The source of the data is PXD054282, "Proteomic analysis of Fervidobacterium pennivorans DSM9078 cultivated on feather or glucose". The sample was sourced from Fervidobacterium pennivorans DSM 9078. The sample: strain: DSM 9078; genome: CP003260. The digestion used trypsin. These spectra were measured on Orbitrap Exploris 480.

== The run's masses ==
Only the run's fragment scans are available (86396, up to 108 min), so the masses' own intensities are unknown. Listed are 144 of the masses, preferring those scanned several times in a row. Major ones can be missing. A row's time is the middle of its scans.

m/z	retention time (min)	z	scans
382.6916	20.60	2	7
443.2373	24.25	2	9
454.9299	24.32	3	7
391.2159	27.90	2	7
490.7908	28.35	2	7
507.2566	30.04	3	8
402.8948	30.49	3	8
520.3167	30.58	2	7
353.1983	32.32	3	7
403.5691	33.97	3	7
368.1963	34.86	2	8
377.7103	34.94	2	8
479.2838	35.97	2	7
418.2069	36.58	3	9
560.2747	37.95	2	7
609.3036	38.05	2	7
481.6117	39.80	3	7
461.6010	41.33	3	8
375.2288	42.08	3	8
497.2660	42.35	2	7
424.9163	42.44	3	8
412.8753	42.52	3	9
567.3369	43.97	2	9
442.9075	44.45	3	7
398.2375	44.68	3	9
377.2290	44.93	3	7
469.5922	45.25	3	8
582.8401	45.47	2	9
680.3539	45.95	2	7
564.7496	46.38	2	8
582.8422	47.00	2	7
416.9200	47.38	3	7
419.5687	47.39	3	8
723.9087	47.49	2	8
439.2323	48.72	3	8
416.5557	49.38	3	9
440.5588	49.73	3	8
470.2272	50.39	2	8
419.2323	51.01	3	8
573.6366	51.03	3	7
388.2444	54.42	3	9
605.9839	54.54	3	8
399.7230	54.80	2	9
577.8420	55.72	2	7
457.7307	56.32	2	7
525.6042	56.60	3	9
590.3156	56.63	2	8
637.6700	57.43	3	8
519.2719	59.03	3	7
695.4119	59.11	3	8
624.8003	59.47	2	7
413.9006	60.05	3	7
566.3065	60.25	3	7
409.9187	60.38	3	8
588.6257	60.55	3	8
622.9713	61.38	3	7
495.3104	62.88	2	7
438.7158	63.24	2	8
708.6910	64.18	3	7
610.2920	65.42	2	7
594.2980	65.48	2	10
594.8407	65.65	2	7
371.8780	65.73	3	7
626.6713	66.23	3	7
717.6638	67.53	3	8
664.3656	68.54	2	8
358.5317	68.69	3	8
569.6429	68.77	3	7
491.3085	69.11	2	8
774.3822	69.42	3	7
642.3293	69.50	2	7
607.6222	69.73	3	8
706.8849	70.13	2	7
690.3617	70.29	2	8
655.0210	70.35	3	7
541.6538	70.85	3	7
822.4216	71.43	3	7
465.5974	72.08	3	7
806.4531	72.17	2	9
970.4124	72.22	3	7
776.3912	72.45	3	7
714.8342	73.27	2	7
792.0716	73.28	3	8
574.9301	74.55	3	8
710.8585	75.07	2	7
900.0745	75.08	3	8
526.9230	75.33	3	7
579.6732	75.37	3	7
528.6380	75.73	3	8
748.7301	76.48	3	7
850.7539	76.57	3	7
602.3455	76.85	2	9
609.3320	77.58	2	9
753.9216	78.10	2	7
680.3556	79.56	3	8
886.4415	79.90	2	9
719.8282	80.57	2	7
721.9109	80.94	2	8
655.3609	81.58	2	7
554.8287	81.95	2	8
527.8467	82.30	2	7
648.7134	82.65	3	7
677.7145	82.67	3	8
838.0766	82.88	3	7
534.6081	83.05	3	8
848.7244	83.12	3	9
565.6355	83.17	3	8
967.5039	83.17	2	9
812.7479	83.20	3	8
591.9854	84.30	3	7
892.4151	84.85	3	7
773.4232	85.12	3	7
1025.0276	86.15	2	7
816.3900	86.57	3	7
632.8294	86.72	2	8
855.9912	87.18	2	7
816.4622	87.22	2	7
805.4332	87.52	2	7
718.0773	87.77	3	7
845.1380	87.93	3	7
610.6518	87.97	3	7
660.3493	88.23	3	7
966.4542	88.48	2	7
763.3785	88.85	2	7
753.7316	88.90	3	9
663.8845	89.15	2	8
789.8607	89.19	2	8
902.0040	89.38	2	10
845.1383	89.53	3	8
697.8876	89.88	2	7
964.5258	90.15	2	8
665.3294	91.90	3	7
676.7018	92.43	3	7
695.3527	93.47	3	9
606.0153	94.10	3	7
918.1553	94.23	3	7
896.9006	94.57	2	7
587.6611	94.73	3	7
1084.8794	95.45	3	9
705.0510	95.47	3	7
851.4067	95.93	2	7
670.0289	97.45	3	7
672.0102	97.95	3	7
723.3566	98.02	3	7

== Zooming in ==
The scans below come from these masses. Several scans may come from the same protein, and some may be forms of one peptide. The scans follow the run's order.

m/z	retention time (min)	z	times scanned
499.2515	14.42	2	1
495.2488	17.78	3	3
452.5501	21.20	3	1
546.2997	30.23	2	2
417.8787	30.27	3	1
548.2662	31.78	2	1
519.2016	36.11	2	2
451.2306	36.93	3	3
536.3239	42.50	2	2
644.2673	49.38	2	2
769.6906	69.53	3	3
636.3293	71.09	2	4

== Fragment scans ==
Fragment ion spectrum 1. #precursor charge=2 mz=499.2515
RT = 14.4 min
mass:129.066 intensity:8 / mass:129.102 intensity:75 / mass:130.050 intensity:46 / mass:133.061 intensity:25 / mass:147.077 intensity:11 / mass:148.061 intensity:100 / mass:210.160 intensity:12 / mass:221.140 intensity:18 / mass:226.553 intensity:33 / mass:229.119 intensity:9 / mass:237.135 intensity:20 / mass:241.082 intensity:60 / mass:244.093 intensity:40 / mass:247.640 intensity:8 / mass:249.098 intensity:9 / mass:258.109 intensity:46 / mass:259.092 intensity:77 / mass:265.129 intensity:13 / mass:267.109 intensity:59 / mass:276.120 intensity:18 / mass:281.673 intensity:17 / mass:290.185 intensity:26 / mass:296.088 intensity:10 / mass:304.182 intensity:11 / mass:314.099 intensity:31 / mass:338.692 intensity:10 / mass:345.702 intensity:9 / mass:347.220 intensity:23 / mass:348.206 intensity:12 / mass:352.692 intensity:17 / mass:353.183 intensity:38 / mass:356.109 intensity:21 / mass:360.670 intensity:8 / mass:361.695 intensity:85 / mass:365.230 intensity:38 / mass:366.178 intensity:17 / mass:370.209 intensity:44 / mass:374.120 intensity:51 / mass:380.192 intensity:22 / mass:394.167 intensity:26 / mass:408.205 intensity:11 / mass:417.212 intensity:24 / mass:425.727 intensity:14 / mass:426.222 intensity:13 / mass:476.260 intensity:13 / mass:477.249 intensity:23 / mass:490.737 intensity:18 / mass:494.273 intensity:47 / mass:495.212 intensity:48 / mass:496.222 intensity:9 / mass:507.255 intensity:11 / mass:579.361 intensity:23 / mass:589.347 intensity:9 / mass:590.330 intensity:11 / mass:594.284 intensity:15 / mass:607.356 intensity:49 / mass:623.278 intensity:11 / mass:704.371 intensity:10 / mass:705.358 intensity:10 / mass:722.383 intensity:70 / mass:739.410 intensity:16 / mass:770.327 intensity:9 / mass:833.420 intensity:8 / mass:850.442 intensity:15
Ions assigned: 148.061 = y1+; 361.695 = b6++; 259.092 = y2-NH3+; 722.383 = b6+; 267.109 = internal HE; 374.120 = y3-NH3+; 607.356 = b5+; 494.273 = b4+; 258.109 = y2-H2O+; 130.050 = y1-H2O+; 244.093 = internal DQ; 353.183 = b6-NH3++; 365.230 = b3+; 417.212 = b7-NH3++; 347.220 = b3-H2O+; 477.249 = b4-NH3+; 579.361 = a5+; 380.192 = internal HEI; 237.135 = internal VH; 276.120 = y2+; 490.737 = precursor-NH3++; 366.178 = internal VHE; 352.692 = b6-H2O++; 850.442 = b7+; 425.727 = b7++; 476.260 = b4-H2O+; 348.206 = b3-NH3+; 210.160 = b2-H2O+; 590.330 = b5-NH3+; 304.182 = b5++; 704.371 = b6-H2O+; 705.358 = b6-NH3+; 249.098 = internal HE-H2O; 229.119 = internal ID; 770.327 = y6+; 589.347 = b5-H2O+; 247.640 = b4++; 833.420 = b7-NH3+
Top candidate: KVHEIDQE [99%]

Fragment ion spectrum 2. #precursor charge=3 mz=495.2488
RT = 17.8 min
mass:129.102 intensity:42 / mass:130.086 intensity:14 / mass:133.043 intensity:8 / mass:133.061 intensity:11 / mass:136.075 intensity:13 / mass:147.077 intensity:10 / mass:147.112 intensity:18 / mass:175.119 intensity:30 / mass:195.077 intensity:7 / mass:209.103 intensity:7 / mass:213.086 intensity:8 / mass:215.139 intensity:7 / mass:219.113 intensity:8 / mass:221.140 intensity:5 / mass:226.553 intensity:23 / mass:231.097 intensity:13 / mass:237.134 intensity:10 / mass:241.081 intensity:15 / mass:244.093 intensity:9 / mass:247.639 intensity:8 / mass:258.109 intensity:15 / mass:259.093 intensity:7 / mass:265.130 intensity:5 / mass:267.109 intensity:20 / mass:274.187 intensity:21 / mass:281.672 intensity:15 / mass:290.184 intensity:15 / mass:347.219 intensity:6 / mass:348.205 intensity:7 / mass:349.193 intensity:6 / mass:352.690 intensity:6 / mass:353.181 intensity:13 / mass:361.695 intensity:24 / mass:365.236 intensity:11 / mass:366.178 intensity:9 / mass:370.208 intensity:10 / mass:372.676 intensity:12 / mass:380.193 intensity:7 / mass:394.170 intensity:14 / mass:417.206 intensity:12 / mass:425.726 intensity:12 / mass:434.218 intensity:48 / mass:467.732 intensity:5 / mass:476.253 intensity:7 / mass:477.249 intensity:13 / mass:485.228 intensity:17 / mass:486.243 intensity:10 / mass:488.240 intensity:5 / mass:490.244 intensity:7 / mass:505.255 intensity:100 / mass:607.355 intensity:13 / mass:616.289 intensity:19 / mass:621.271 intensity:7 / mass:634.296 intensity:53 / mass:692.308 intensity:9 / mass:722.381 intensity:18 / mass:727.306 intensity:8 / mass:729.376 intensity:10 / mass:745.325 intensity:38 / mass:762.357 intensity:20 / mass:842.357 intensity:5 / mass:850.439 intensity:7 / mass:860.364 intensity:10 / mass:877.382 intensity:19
Relative to scan 1, the neutral mass is about 486.24 Da heavier. Recurring here: scan 1's b4++, b5+, b6+, b6++, b7+ and b7++. Shifted by that mass: that scan's y1+ to 634.296 (y5+ here), y2+ to 762.357 (y6+ here).
Ions assigned: 505.255 = y4+; 634.296 = y5+; 434.218 = y3+; 745.325 = y6-NH3+; 175.119 = y1+; 361.695 = b6++; 274.187 = y2+; 762.357 = y6+; 267.109 = internal HE; 616.289 = y5-H2O+; 877.382 = y7+; 722.381 = b6+; 258.109 = internal QE; 477.249 = b4-NH3+; 607.355 = b5+; 353.181 = b6-NH3++; 425.726 = b7++; 372.676 = y6-H2O++; 237.134 = internal VH; 860.364 = y7-NH3+; 244.093 = internal DQ; 366.178 = internal VHE; 247.639 = b4++; 133.043 = imm. C(cam); 380.193 = internal HEI; 850.439 = b7+; 490.244 = b8++; 348.205 = b3-NH3+; 347.219 = b3-H2O+; 352.690 = b6-H2O++
Top candidate: KVHEIDQEAC[+57.0215]VR [99%]

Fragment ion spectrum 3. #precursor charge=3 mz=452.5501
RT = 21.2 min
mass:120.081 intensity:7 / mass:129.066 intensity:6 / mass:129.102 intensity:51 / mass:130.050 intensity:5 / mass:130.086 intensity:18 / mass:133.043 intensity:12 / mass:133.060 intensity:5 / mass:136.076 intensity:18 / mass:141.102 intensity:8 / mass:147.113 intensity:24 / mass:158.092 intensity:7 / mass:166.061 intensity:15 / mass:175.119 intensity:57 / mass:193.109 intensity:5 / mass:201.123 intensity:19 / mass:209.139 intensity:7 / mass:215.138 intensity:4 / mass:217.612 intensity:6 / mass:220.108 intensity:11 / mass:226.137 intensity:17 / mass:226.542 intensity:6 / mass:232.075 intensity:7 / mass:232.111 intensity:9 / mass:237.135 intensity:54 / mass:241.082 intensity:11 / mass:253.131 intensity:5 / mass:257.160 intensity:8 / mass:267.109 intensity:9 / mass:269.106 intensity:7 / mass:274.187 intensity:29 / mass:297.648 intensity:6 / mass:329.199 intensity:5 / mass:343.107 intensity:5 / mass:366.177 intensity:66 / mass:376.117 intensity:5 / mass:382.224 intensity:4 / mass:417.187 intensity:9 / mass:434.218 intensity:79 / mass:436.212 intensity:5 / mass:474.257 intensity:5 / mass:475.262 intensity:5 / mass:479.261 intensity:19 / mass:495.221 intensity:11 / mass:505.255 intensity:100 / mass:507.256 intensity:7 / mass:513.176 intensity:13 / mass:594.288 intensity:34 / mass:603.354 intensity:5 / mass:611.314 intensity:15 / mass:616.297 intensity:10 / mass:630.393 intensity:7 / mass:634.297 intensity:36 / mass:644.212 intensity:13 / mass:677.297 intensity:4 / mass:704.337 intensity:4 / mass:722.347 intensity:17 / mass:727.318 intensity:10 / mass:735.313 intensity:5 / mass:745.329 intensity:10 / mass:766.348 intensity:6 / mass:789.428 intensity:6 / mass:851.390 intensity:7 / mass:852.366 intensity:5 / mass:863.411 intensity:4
Against scan 2, the neutral mass is about 128.10 Da lighter. The peaks in common include scan 2's y1+, y2+, y3+, y4+ and y5+. Shifted by that mass, divided by the ion's charge: that scan's b5+ to 479.261 (b4+ here), b6+ to 594.288 (b5+ here), b6++ to 297.648 (b5++ here), b7+ to 722.347 (b6+ here).
Ions assigned: 505.255 = y4+; 434.218 = y3+; 366.177 = b3+; 175.119 = y1+; 237.135 = b2+; 634.297 = y5+; 594.288 = b5+; 274.187 = y2+; 479.261 = b4+; 722.347 = b6+; 133.043 = imm. C(cam); 495.221 = internal HEID; 745.329 = y6-NH3+; 417.187 = y3-NH3+; 267.109 = internal HE; 257.160 = y2-NH3+; 232.075 = internal AC[+57.0215]; 851.390 = b7+; 158.092 = y1-NH3+; 209.139 = a2+; 217.612 = y3++; 297.648 = b5++; 253.131 = y4++; 704.337 = b6-H2O+
Top candidate: VHEIDQEAC[+57.0215]VR [99%]

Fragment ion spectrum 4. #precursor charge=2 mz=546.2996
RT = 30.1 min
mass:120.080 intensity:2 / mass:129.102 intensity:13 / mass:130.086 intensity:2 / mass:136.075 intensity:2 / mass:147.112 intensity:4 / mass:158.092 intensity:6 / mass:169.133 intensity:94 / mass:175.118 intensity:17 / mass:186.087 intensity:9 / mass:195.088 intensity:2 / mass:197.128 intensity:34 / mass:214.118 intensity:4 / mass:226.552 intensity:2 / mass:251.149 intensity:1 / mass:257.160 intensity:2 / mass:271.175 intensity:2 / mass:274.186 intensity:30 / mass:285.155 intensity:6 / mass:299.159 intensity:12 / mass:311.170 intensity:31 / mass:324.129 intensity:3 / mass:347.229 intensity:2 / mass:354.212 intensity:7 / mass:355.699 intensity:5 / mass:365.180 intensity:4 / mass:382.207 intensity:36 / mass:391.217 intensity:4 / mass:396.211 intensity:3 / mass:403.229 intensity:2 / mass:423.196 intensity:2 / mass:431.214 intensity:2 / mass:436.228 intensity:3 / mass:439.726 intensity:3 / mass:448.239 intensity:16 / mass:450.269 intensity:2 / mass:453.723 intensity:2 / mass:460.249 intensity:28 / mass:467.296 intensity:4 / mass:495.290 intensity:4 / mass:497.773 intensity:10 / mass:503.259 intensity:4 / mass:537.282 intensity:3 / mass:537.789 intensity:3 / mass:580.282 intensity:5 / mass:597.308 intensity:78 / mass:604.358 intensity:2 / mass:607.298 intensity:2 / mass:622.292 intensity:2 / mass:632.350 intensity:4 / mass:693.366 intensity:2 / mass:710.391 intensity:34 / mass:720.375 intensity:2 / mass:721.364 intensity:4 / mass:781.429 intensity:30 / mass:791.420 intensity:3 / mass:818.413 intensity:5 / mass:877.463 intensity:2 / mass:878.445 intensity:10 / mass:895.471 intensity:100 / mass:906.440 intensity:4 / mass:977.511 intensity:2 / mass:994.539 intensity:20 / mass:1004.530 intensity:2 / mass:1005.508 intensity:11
Ions assigned: 895.471 = y8+; 169.133 = a2+; 597.308 = y5+; 382.207 = b4+; 710.391 = y6+; 197.128 = b2+; 311.170 = b3+; 781.429 = y7+; 274.186 = y2+; 460.249 = y4+; 994.539 = y9+; 175.118 = y1+; 448.239 = y8++; 299.159 = y5++; 497.773 = y9++; 878.445 = y8-NH3+; 186.087 = internal NA; 354.212 = a4+; 158.092 = y1-NH3+; 285.155 = internal VNA; 580.282 = y5-NH3+; 818.413 = b8+; 355.699 = y6++; 495.290 = b5+; 214.118 = internal VN; 467.296 = a5+; 391.217 = y7++; 632.350 = b6+; 365.180 = b4-NH3+; 537.789 = precursor-NH3++; 324.129 = internal HGE; 439.726 = y8-NH3++; 436.228 = internal NAIH; 977.511 = y9-NH3+; 403.229 = y3+; 423.196 = internal HGEV; 693.366 = y6-NH3+; 257.160 = y2-NH3+; 604.358 = a6+; 195.088 = internal HG; 877.463 = y8-H2O+; 251.149 = internal IH
Top candidate: PVNAIHGEVR [99%]

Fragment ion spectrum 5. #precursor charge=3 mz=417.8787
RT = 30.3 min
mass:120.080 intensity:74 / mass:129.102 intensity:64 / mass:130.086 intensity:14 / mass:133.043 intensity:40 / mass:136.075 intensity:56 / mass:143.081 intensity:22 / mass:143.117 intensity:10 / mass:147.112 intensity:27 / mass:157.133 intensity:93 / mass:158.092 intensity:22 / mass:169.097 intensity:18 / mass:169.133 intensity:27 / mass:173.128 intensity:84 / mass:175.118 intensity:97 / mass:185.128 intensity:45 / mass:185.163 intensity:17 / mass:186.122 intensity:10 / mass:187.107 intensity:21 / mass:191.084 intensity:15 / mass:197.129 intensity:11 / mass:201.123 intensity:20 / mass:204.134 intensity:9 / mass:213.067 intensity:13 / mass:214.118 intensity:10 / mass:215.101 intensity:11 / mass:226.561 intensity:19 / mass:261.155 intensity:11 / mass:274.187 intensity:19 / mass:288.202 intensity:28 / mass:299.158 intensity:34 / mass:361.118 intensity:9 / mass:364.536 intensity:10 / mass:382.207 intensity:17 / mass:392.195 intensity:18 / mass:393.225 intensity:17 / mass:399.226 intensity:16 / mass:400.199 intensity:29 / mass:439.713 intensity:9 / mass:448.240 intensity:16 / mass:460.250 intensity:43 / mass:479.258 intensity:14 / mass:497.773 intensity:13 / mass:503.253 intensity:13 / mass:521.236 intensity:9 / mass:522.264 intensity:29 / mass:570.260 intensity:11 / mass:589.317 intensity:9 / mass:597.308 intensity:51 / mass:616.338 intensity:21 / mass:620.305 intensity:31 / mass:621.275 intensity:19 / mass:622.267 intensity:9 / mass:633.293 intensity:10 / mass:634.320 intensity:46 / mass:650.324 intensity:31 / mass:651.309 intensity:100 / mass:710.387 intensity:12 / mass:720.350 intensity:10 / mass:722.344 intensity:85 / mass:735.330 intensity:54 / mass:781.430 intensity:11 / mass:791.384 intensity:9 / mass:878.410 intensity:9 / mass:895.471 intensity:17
Compared with scan 4, the neutral mass is about 160.03 Da heavier. The peaks in common include scan 4's y4+, y5+, y5++, y6+, y7+, y8+, y8++ and y9++.
Ions assigned: 175.118 = y1+; 597.308 = y5+; 460.250 = y4+; 133.043 = a1+; 299.158 = y5++; 158.092 = y1-NH3+; 274.187 = y2+; 382.207 = internal PVNA; 895.471 = y8+; 448.240 = y8++; 497.773 = y9++; 710.387 = y6+; 781.430 = y7+; 364.536 = y10+++
Top candidate: C[+57.0215]PVNAIHGEVR [99%]

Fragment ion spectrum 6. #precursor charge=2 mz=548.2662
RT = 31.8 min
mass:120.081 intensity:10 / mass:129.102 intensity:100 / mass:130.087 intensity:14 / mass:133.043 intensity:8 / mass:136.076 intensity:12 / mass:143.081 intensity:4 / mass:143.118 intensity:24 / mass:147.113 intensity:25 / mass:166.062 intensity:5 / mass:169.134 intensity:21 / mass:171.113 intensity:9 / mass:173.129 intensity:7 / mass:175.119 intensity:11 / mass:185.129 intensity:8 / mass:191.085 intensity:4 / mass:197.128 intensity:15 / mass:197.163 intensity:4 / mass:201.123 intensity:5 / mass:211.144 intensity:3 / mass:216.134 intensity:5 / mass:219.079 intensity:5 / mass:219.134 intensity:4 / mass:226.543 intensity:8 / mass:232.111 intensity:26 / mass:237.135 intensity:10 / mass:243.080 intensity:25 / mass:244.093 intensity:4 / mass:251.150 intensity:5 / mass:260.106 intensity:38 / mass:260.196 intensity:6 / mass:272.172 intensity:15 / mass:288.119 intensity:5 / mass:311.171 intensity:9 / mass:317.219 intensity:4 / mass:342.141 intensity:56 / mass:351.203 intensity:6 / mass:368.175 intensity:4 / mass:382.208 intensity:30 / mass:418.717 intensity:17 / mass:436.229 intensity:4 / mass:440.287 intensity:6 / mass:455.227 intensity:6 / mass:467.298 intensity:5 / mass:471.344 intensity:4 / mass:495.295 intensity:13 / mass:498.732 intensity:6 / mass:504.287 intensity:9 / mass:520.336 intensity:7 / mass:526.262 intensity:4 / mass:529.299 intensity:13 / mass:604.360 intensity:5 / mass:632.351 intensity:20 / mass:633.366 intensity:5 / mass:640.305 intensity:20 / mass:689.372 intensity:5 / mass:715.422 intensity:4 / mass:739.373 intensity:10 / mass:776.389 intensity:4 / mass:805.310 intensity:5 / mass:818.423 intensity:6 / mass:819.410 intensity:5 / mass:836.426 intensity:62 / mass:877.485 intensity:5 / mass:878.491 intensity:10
Ions assigned: 836.426 = y8+; 342.141 = y3+; 260.106 = b2+; 382.208 = internal PVNA; 232.111 = a2+; 632.351 = internal PVNAIH; 640.305 = y6+; 418.717 = y8++; 495.295 = internal PVNAI; 739.373 = y7+; 311.171 = internal PVN; 133.043 = imm. C(cam); 818.423 = y8-H2O+; 455.227 = y4+; 498.732 = y9++; 436.229 = internal NAIH; 526.262 = y5+
Top candidate: VC[+57.0215]PVNAIHGE [99%]

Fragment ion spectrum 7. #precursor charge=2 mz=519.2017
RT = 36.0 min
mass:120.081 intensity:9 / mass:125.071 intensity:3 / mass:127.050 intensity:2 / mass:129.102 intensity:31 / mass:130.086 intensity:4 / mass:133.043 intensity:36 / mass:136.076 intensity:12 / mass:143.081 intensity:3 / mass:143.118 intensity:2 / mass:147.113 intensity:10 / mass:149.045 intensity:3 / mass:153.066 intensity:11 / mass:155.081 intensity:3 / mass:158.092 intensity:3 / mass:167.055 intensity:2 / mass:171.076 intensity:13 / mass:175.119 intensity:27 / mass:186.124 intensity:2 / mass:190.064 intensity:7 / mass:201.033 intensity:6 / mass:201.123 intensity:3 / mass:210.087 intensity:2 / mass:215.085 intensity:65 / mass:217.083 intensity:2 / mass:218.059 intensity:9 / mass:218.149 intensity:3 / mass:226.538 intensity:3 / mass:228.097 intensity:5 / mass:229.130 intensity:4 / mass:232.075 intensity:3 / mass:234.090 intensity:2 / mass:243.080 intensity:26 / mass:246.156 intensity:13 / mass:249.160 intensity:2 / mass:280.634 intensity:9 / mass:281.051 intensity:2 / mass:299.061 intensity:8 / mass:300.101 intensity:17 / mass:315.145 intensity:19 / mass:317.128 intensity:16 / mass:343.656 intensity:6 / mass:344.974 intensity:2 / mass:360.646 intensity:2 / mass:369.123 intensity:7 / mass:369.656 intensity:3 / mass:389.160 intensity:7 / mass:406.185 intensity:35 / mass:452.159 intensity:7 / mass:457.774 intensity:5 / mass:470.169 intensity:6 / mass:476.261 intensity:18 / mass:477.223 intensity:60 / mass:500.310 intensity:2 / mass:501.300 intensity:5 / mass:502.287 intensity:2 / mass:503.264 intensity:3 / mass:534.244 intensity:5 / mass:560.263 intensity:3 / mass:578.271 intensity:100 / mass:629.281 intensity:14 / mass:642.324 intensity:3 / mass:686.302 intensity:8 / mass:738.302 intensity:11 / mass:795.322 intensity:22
Ions assigned: 578.271 = y5+; 215.085 = a2+; 477.223 = y4+; 133.043 = imm. C(cam); 406.185 = y3+; 175.119 = y1+; 243.080 = b2+; 795.322 = y7+; 300.101 = b3+; 317.128 = internal VGC[+57.0215]; 246.156 = y2+; 738.302 = y6+; 218.059 = internal GC[+57.0215]; 280.634 = y5-H2O++; 389.160 = y3-NH3+; 190.064 = internal GC[+57.0215]-CO; 229.130 = y2-NH3+; 158.092 = y1-NH3+; 232.075 = internal AC[+57.0215]; 560.263 = y5-H2O+; 369.656 = y6++; 360.646 = y6-H2O++
Top candidate: C[+39.9949]VGC[+57.0215]TAC[+57.0215]AR [75%] or anything else [25%]

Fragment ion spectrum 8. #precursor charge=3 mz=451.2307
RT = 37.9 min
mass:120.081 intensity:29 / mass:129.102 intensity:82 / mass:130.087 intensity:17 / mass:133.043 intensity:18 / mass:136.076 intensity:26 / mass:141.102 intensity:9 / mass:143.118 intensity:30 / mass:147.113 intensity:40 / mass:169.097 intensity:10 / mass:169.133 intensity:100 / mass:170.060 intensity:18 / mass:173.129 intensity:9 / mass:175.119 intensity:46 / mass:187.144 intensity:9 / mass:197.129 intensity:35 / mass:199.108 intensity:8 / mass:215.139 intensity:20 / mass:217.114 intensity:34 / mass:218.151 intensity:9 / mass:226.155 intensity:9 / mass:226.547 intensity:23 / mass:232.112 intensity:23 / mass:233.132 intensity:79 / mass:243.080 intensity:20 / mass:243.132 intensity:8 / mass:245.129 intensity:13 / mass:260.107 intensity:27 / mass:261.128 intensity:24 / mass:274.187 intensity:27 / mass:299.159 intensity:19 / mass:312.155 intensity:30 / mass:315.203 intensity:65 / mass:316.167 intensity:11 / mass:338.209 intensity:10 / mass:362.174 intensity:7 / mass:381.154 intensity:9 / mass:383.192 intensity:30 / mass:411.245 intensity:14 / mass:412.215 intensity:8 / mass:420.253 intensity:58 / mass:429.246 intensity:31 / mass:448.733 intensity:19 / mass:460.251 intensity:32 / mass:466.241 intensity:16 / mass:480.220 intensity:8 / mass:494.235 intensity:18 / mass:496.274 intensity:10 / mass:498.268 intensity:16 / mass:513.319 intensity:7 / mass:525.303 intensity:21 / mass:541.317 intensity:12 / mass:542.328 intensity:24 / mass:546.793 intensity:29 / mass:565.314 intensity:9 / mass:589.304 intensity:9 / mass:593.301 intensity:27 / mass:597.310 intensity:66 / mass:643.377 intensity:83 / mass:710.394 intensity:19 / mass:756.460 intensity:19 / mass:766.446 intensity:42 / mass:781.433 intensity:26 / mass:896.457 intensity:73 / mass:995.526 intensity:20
Against scan 5, the neutral mass is about 100.06 Da heavier. Shared peaks include that scan's y1+, y2+, y4+, y5+, y5++, y6+ and y7+. Moved by the same mass, divided by the ion's charge: that scan's y8+ to 995.526 (y9+ here), y8++ to 498.268 (y9++ here).
Ions assigned: 896.457 = y8+; 597.310 = y5+; 175.119 = y1+; 460.251 = y4+; 383.192 = internal PVN[+0.9840]A; 312.155 = internal PVN[+0.9840]; 546.793 = y10++; 260.107 = b2+; 274.187 = y2+; 781.433 = y7+; 232.112 = a2+; 995.526 = y9+; 710.394 = y6+; 299.159 = y5++; 448.733 = y8++; 133.043 = imm. C(cam); 498.268 = y9++; 496.274 = internal PVN[+0.9840]AI
Top candidate: VC[+57.0215]PVN[+0.9840]AIHGEVR [99%]

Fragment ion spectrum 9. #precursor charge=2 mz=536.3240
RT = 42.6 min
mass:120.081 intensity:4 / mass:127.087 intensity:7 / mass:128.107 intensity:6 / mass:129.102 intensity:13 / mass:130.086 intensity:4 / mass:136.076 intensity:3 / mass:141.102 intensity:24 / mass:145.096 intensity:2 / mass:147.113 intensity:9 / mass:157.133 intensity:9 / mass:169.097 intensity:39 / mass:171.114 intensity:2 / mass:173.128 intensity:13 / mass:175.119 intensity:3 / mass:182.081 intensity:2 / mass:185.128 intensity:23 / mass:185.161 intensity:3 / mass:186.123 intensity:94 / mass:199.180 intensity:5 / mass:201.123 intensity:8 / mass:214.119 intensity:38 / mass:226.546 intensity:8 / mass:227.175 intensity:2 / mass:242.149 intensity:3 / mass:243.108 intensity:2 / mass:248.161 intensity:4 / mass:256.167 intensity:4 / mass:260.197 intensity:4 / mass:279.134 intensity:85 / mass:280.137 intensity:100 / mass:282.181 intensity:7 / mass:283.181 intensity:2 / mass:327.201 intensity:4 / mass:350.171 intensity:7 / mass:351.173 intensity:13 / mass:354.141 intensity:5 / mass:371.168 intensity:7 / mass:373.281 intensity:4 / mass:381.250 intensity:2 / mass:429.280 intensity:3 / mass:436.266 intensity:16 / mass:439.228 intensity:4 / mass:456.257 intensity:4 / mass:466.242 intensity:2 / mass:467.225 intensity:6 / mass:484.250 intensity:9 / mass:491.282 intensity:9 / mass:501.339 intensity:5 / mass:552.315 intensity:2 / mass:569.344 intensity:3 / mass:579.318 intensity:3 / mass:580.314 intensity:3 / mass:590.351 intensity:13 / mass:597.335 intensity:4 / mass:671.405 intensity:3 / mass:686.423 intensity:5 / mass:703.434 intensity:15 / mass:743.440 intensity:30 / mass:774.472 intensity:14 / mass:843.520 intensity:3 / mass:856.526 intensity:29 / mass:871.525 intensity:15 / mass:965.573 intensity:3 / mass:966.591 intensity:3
Ions assigned: 436.266 = y9++; 871.525 = y9+; 703.434 = y7+; 774.472 = y8+; 173.128 = a2+; 129.102 = y1-H2O+; 590.351 = y6+; 491.282 = y5+; 147.113 = y1+; 201.123 = b2+; 248.161 = y2+; 130.086 = y1-NH3+
Top candidate: VTPAIVGSVTK [99%]

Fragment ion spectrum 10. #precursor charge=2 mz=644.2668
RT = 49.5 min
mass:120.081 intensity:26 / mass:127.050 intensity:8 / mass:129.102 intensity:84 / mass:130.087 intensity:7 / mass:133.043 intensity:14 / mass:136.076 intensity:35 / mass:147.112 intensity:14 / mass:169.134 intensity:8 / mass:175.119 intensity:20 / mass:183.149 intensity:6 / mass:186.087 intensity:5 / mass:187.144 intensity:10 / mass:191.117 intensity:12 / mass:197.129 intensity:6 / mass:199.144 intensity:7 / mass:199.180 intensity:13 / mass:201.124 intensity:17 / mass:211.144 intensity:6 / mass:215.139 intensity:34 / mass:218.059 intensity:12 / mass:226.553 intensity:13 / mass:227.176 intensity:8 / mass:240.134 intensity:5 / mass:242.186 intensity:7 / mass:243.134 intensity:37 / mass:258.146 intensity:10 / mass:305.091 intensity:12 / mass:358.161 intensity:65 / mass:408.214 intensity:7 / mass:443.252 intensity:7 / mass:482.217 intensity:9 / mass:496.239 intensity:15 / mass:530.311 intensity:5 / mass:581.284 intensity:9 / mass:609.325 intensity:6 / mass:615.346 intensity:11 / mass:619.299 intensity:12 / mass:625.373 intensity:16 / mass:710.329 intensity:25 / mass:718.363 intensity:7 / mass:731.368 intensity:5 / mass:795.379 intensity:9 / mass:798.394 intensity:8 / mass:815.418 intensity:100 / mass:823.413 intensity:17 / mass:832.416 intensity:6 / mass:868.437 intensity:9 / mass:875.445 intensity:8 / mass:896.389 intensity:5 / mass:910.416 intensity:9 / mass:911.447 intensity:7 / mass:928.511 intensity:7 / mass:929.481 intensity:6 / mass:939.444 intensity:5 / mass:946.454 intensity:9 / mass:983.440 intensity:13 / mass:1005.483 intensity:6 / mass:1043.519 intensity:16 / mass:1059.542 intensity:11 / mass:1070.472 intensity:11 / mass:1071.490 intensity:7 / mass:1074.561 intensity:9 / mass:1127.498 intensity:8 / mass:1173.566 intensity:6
Ions assigned: 120.081 = imm. F; 710.329 = y5+; 823.413 = y6+; 133.043 = a1+; 983.440 = y7+; 305.091 = b3+; 218.059 = b2+; 1070.472 = y8+; 581.284 = y4+; 482.217 = y3+; 1127.498 = y9+
Top candidate: C[+57.0215]GSC[+57.0215]IEVC[+57.0215]RF [99%]

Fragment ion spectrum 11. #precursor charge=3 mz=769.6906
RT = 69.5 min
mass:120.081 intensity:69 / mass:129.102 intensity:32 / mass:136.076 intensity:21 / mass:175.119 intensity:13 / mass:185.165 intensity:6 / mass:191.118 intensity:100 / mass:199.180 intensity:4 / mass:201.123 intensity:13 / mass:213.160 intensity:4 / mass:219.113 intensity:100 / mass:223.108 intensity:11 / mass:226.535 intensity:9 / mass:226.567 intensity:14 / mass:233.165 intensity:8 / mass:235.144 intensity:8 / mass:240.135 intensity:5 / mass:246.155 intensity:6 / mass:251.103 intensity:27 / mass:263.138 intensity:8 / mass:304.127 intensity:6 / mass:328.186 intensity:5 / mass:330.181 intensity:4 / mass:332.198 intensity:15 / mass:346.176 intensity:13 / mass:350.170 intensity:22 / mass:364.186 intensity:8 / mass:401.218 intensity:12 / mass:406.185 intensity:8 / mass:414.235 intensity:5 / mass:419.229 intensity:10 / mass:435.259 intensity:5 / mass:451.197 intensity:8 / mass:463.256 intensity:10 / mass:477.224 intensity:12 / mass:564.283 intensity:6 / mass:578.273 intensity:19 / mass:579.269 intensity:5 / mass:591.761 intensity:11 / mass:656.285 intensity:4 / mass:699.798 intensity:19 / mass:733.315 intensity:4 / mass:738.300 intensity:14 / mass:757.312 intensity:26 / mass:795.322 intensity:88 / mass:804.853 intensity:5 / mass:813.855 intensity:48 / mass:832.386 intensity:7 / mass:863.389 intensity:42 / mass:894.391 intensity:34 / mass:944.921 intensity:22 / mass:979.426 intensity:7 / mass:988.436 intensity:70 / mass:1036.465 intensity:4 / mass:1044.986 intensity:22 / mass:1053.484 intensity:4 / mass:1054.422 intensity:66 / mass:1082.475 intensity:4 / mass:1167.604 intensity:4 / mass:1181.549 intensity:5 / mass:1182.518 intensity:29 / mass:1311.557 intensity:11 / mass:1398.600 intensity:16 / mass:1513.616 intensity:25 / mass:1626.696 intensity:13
Ions assigned: 191.118 = a2+; 219.113 = b2+; 795.322 = y7+; 988.436 = y17++; 120.081 = imm. F; 1054.422 = y9+; 813.855 = y14++; 863.389 = y15++; 894.391 = y8+; 1182.518 = y10+; 251.103 = internal SY; 757.312 = y13++; 1513.616 = y13+; 944.921 = y16++; 350.170 = internal SYV; 1044.986 = y18++; 136.076 = imm. Y; 699.798 = y12++; 578.273 = y5+; 1398.600 = y12+; 332.198 = b3+; 738.300 = y6+; 1626.696 = y14+; 175.119 = y1+; 346.176 = internal ISY-H2O; 201.123 = internal IS; 401.218 = b4-H2O+; 477.224 = y4+; 591.761 = y10++; 1311.557 = y11+; 223.108 = internal SY-CO; 419.229 = b4+; 463.256 = internal ISYV; 263.138 = internal YV; 406.185 = y3+; 235.144 = internal YV-CO; 364.186 = internal ISY; 979.426 = y17-H2O++; 564.283 = b5-H2O+; 246.155 = y2+; 185.165 = internal VI-CO; 328.186 = internal VID; 804.853 = y14-H2O++; 213.160 = internal VI; 1036.465 = y18-NH3++; 656.285 = y11++
Top candidate: AFISYVIDSEKC[+57.0215]VGC[+57.0215]TAC[+57.0215]AR [99%]

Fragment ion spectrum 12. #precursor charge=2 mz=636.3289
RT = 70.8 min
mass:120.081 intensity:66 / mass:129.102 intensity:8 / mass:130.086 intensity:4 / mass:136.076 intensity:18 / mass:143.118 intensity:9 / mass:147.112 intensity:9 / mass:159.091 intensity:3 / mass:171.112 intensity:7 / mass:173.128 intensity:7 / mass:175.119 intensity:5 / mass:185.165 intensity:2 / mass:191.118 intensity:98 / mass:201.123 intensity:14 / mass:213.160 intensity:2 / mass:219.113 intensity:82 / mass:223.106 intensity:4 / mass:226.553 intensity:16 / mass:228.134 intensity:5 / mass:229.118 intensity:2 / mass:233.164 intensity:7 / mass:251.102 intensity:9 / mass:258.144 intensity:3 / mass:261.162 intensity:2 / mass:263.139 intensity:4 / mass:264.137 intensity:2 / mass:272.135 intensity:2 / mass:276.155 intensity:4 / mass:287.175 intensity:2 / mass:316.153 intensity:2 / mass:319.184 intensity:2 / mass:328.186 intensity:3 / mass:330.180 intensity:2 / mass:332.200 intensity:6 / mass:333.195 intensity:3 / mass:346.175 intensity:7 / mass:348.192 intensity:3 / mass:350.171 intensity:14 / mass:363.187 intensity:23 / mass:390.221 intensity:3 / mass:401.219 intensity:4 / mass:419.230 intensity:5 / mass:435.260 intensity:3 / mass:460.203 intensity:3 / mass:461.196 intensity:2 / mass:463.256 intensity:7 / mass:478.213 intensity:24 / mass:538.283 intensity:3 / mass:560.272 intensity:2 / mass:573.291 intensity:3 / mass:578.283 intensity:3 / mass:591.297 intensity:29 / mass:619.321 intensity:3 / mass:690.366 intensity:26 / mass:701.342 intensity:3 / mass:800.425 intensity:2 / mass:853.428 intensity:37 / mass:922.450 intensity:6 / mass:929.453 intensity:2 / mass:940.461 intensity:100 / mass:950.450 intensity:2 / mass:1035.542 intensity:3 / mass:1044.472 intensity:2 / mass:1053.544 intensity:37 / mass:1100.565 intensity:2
Against scan 11, the neutral mass is about 1035.41 Da lighter. Shared peaks include that scan's b2+, b3+ and b4+. Moved by the same mass: scan 11's y10+ to 147.112 (y1+ here), y11+ to 276.155 (y2+ here), y12+ to 363.187 (y3+ here), y13+ to 478.213 (y4+ here), y14+ to 591.297 (y5+ here).
Ions assigned: 940.461 = y8+; 191.118 = a2+; 219.113 = b2+; 120.081 = imm. F; 853.428 = y7+; 1053.544 = y9+; 591.297 = y5+; 690.366 = y6+; 478.213 = y4+; 363.187 = y3+; 136.076 = imm. Y; 201.123 = internal IS; 350.171 = internal SYV; 251.102 = internal SY; 147.112 = y1+; 129.102 = y1-H2O+; 233.164 = internal FI-CO; 463.256 = internal ISYV; 173.128 = internal IS-CO; 922.450 = y8-H2O+; 332.200 = b3+; 419.230 = b4+; 401.219 = b4-H2O+; 130.086 = y1-NH3+; 223.106 = internal SY-CO; 263.139 = internal YV; 276.155 = y2+; 1035.542 = y9-H2O+; 258.144 = y2-H2O+; 348.192 = internal FIS; 328.186 = internal VID; 573.291 = y5-H2O+; 460.203 = y4-H2O+; 229.118 = internal ID; 330.180 = internal FIS-H2O; 213.160 = internal VI; 185.165 = internal VI-CO; 261.162 = internal FI
Top candidate: AFISYVIDSEK [99%]

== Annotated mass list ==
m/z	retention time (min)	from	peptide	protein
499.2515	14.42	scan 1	KVHEIDQE	NADH:ubiquinone oxidoreductase, NADH-binding (51 kD) subunit (H9UCH6)
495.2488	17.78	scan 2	KVHEIDQEAC[+57.0215]VR	NADH:ubiquinone oxidoreductase, NADH-binding (51 kD) subunit (H9UCH6)
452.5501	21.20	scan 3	VHEIDQEAC[+57.0215]VR	NADH:ubiquinone oxidoreductase, NADH-binding (51 kD) subunit (H9UCH6)
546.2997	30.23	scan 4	PVNAIHGEVR	NADH:ubiquinone oxidoreductase, NADH-binding (51 kD) subunit (H9UCH6)
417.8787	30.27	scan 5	C[+57.0215]PVNAIHGEVR	NADH:ubiquinone oxidoreductase, NADH-binding (51 kD) subunit (H9UCH6)
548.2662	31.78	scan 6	VC[+57.0215]PVNAIHGE	NADH:ubiquinone oxidoreductase, NADH-binding (51 kD) subunit (H9UCH6)
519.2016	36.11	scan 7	C[+39.9949]VGC[+57.0215]TAC[+57.0215]AR (uncertain)	NADH:ubiquinone oxidoreductase, NADH-binding (51 kD) subunit (H9UCH6), if the peptide is right
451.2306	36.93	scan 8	VC[+57.0215]PVN[+0.9840]AIHGEVR	NADH:ubiquinone oxidoreductase, NADH-binding (51 kD) subunit (H9UCH6)
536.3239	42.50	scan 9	VTPAIVGSVTK	NADH:ubiquinone oxidoreductase, NADH-binding (51 kD) subunit (H9UCH6)
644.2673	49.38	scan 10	C[+57.0215]GSC[+57.0215]IEVC[+57.0215]RF	NADH:ubiquinone oxidoreductase, NADH-binding (51 kD) subunit (H9UCH6)
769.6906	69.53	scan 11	AFISYVIDSEKC[+57.0215]VGC[+57.0215]TAC[+57.0215]AR	NADH:ubiquinone oxidoreductase, NADH-binding (51 kD) subunit (H9UCH6)
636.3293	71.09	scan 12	AFISYVIDSEK	NADH:ubiquinone oxidoreductase, NADH-binding (51 kD) subunit (H9UCH6)

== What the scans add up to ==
- Scans 1, 2, 3, 4, 5, 6, 8, 9, 10, 11 and 12: 11 peptides of NADH:ubiquinone oxidoreductase, NADH-binding (51 kD) subunit (Ferpe_1118, H9UCH6). These scans cover residues 540-593 and 599-609 of its 609 residues. Scan 7 may belong here too.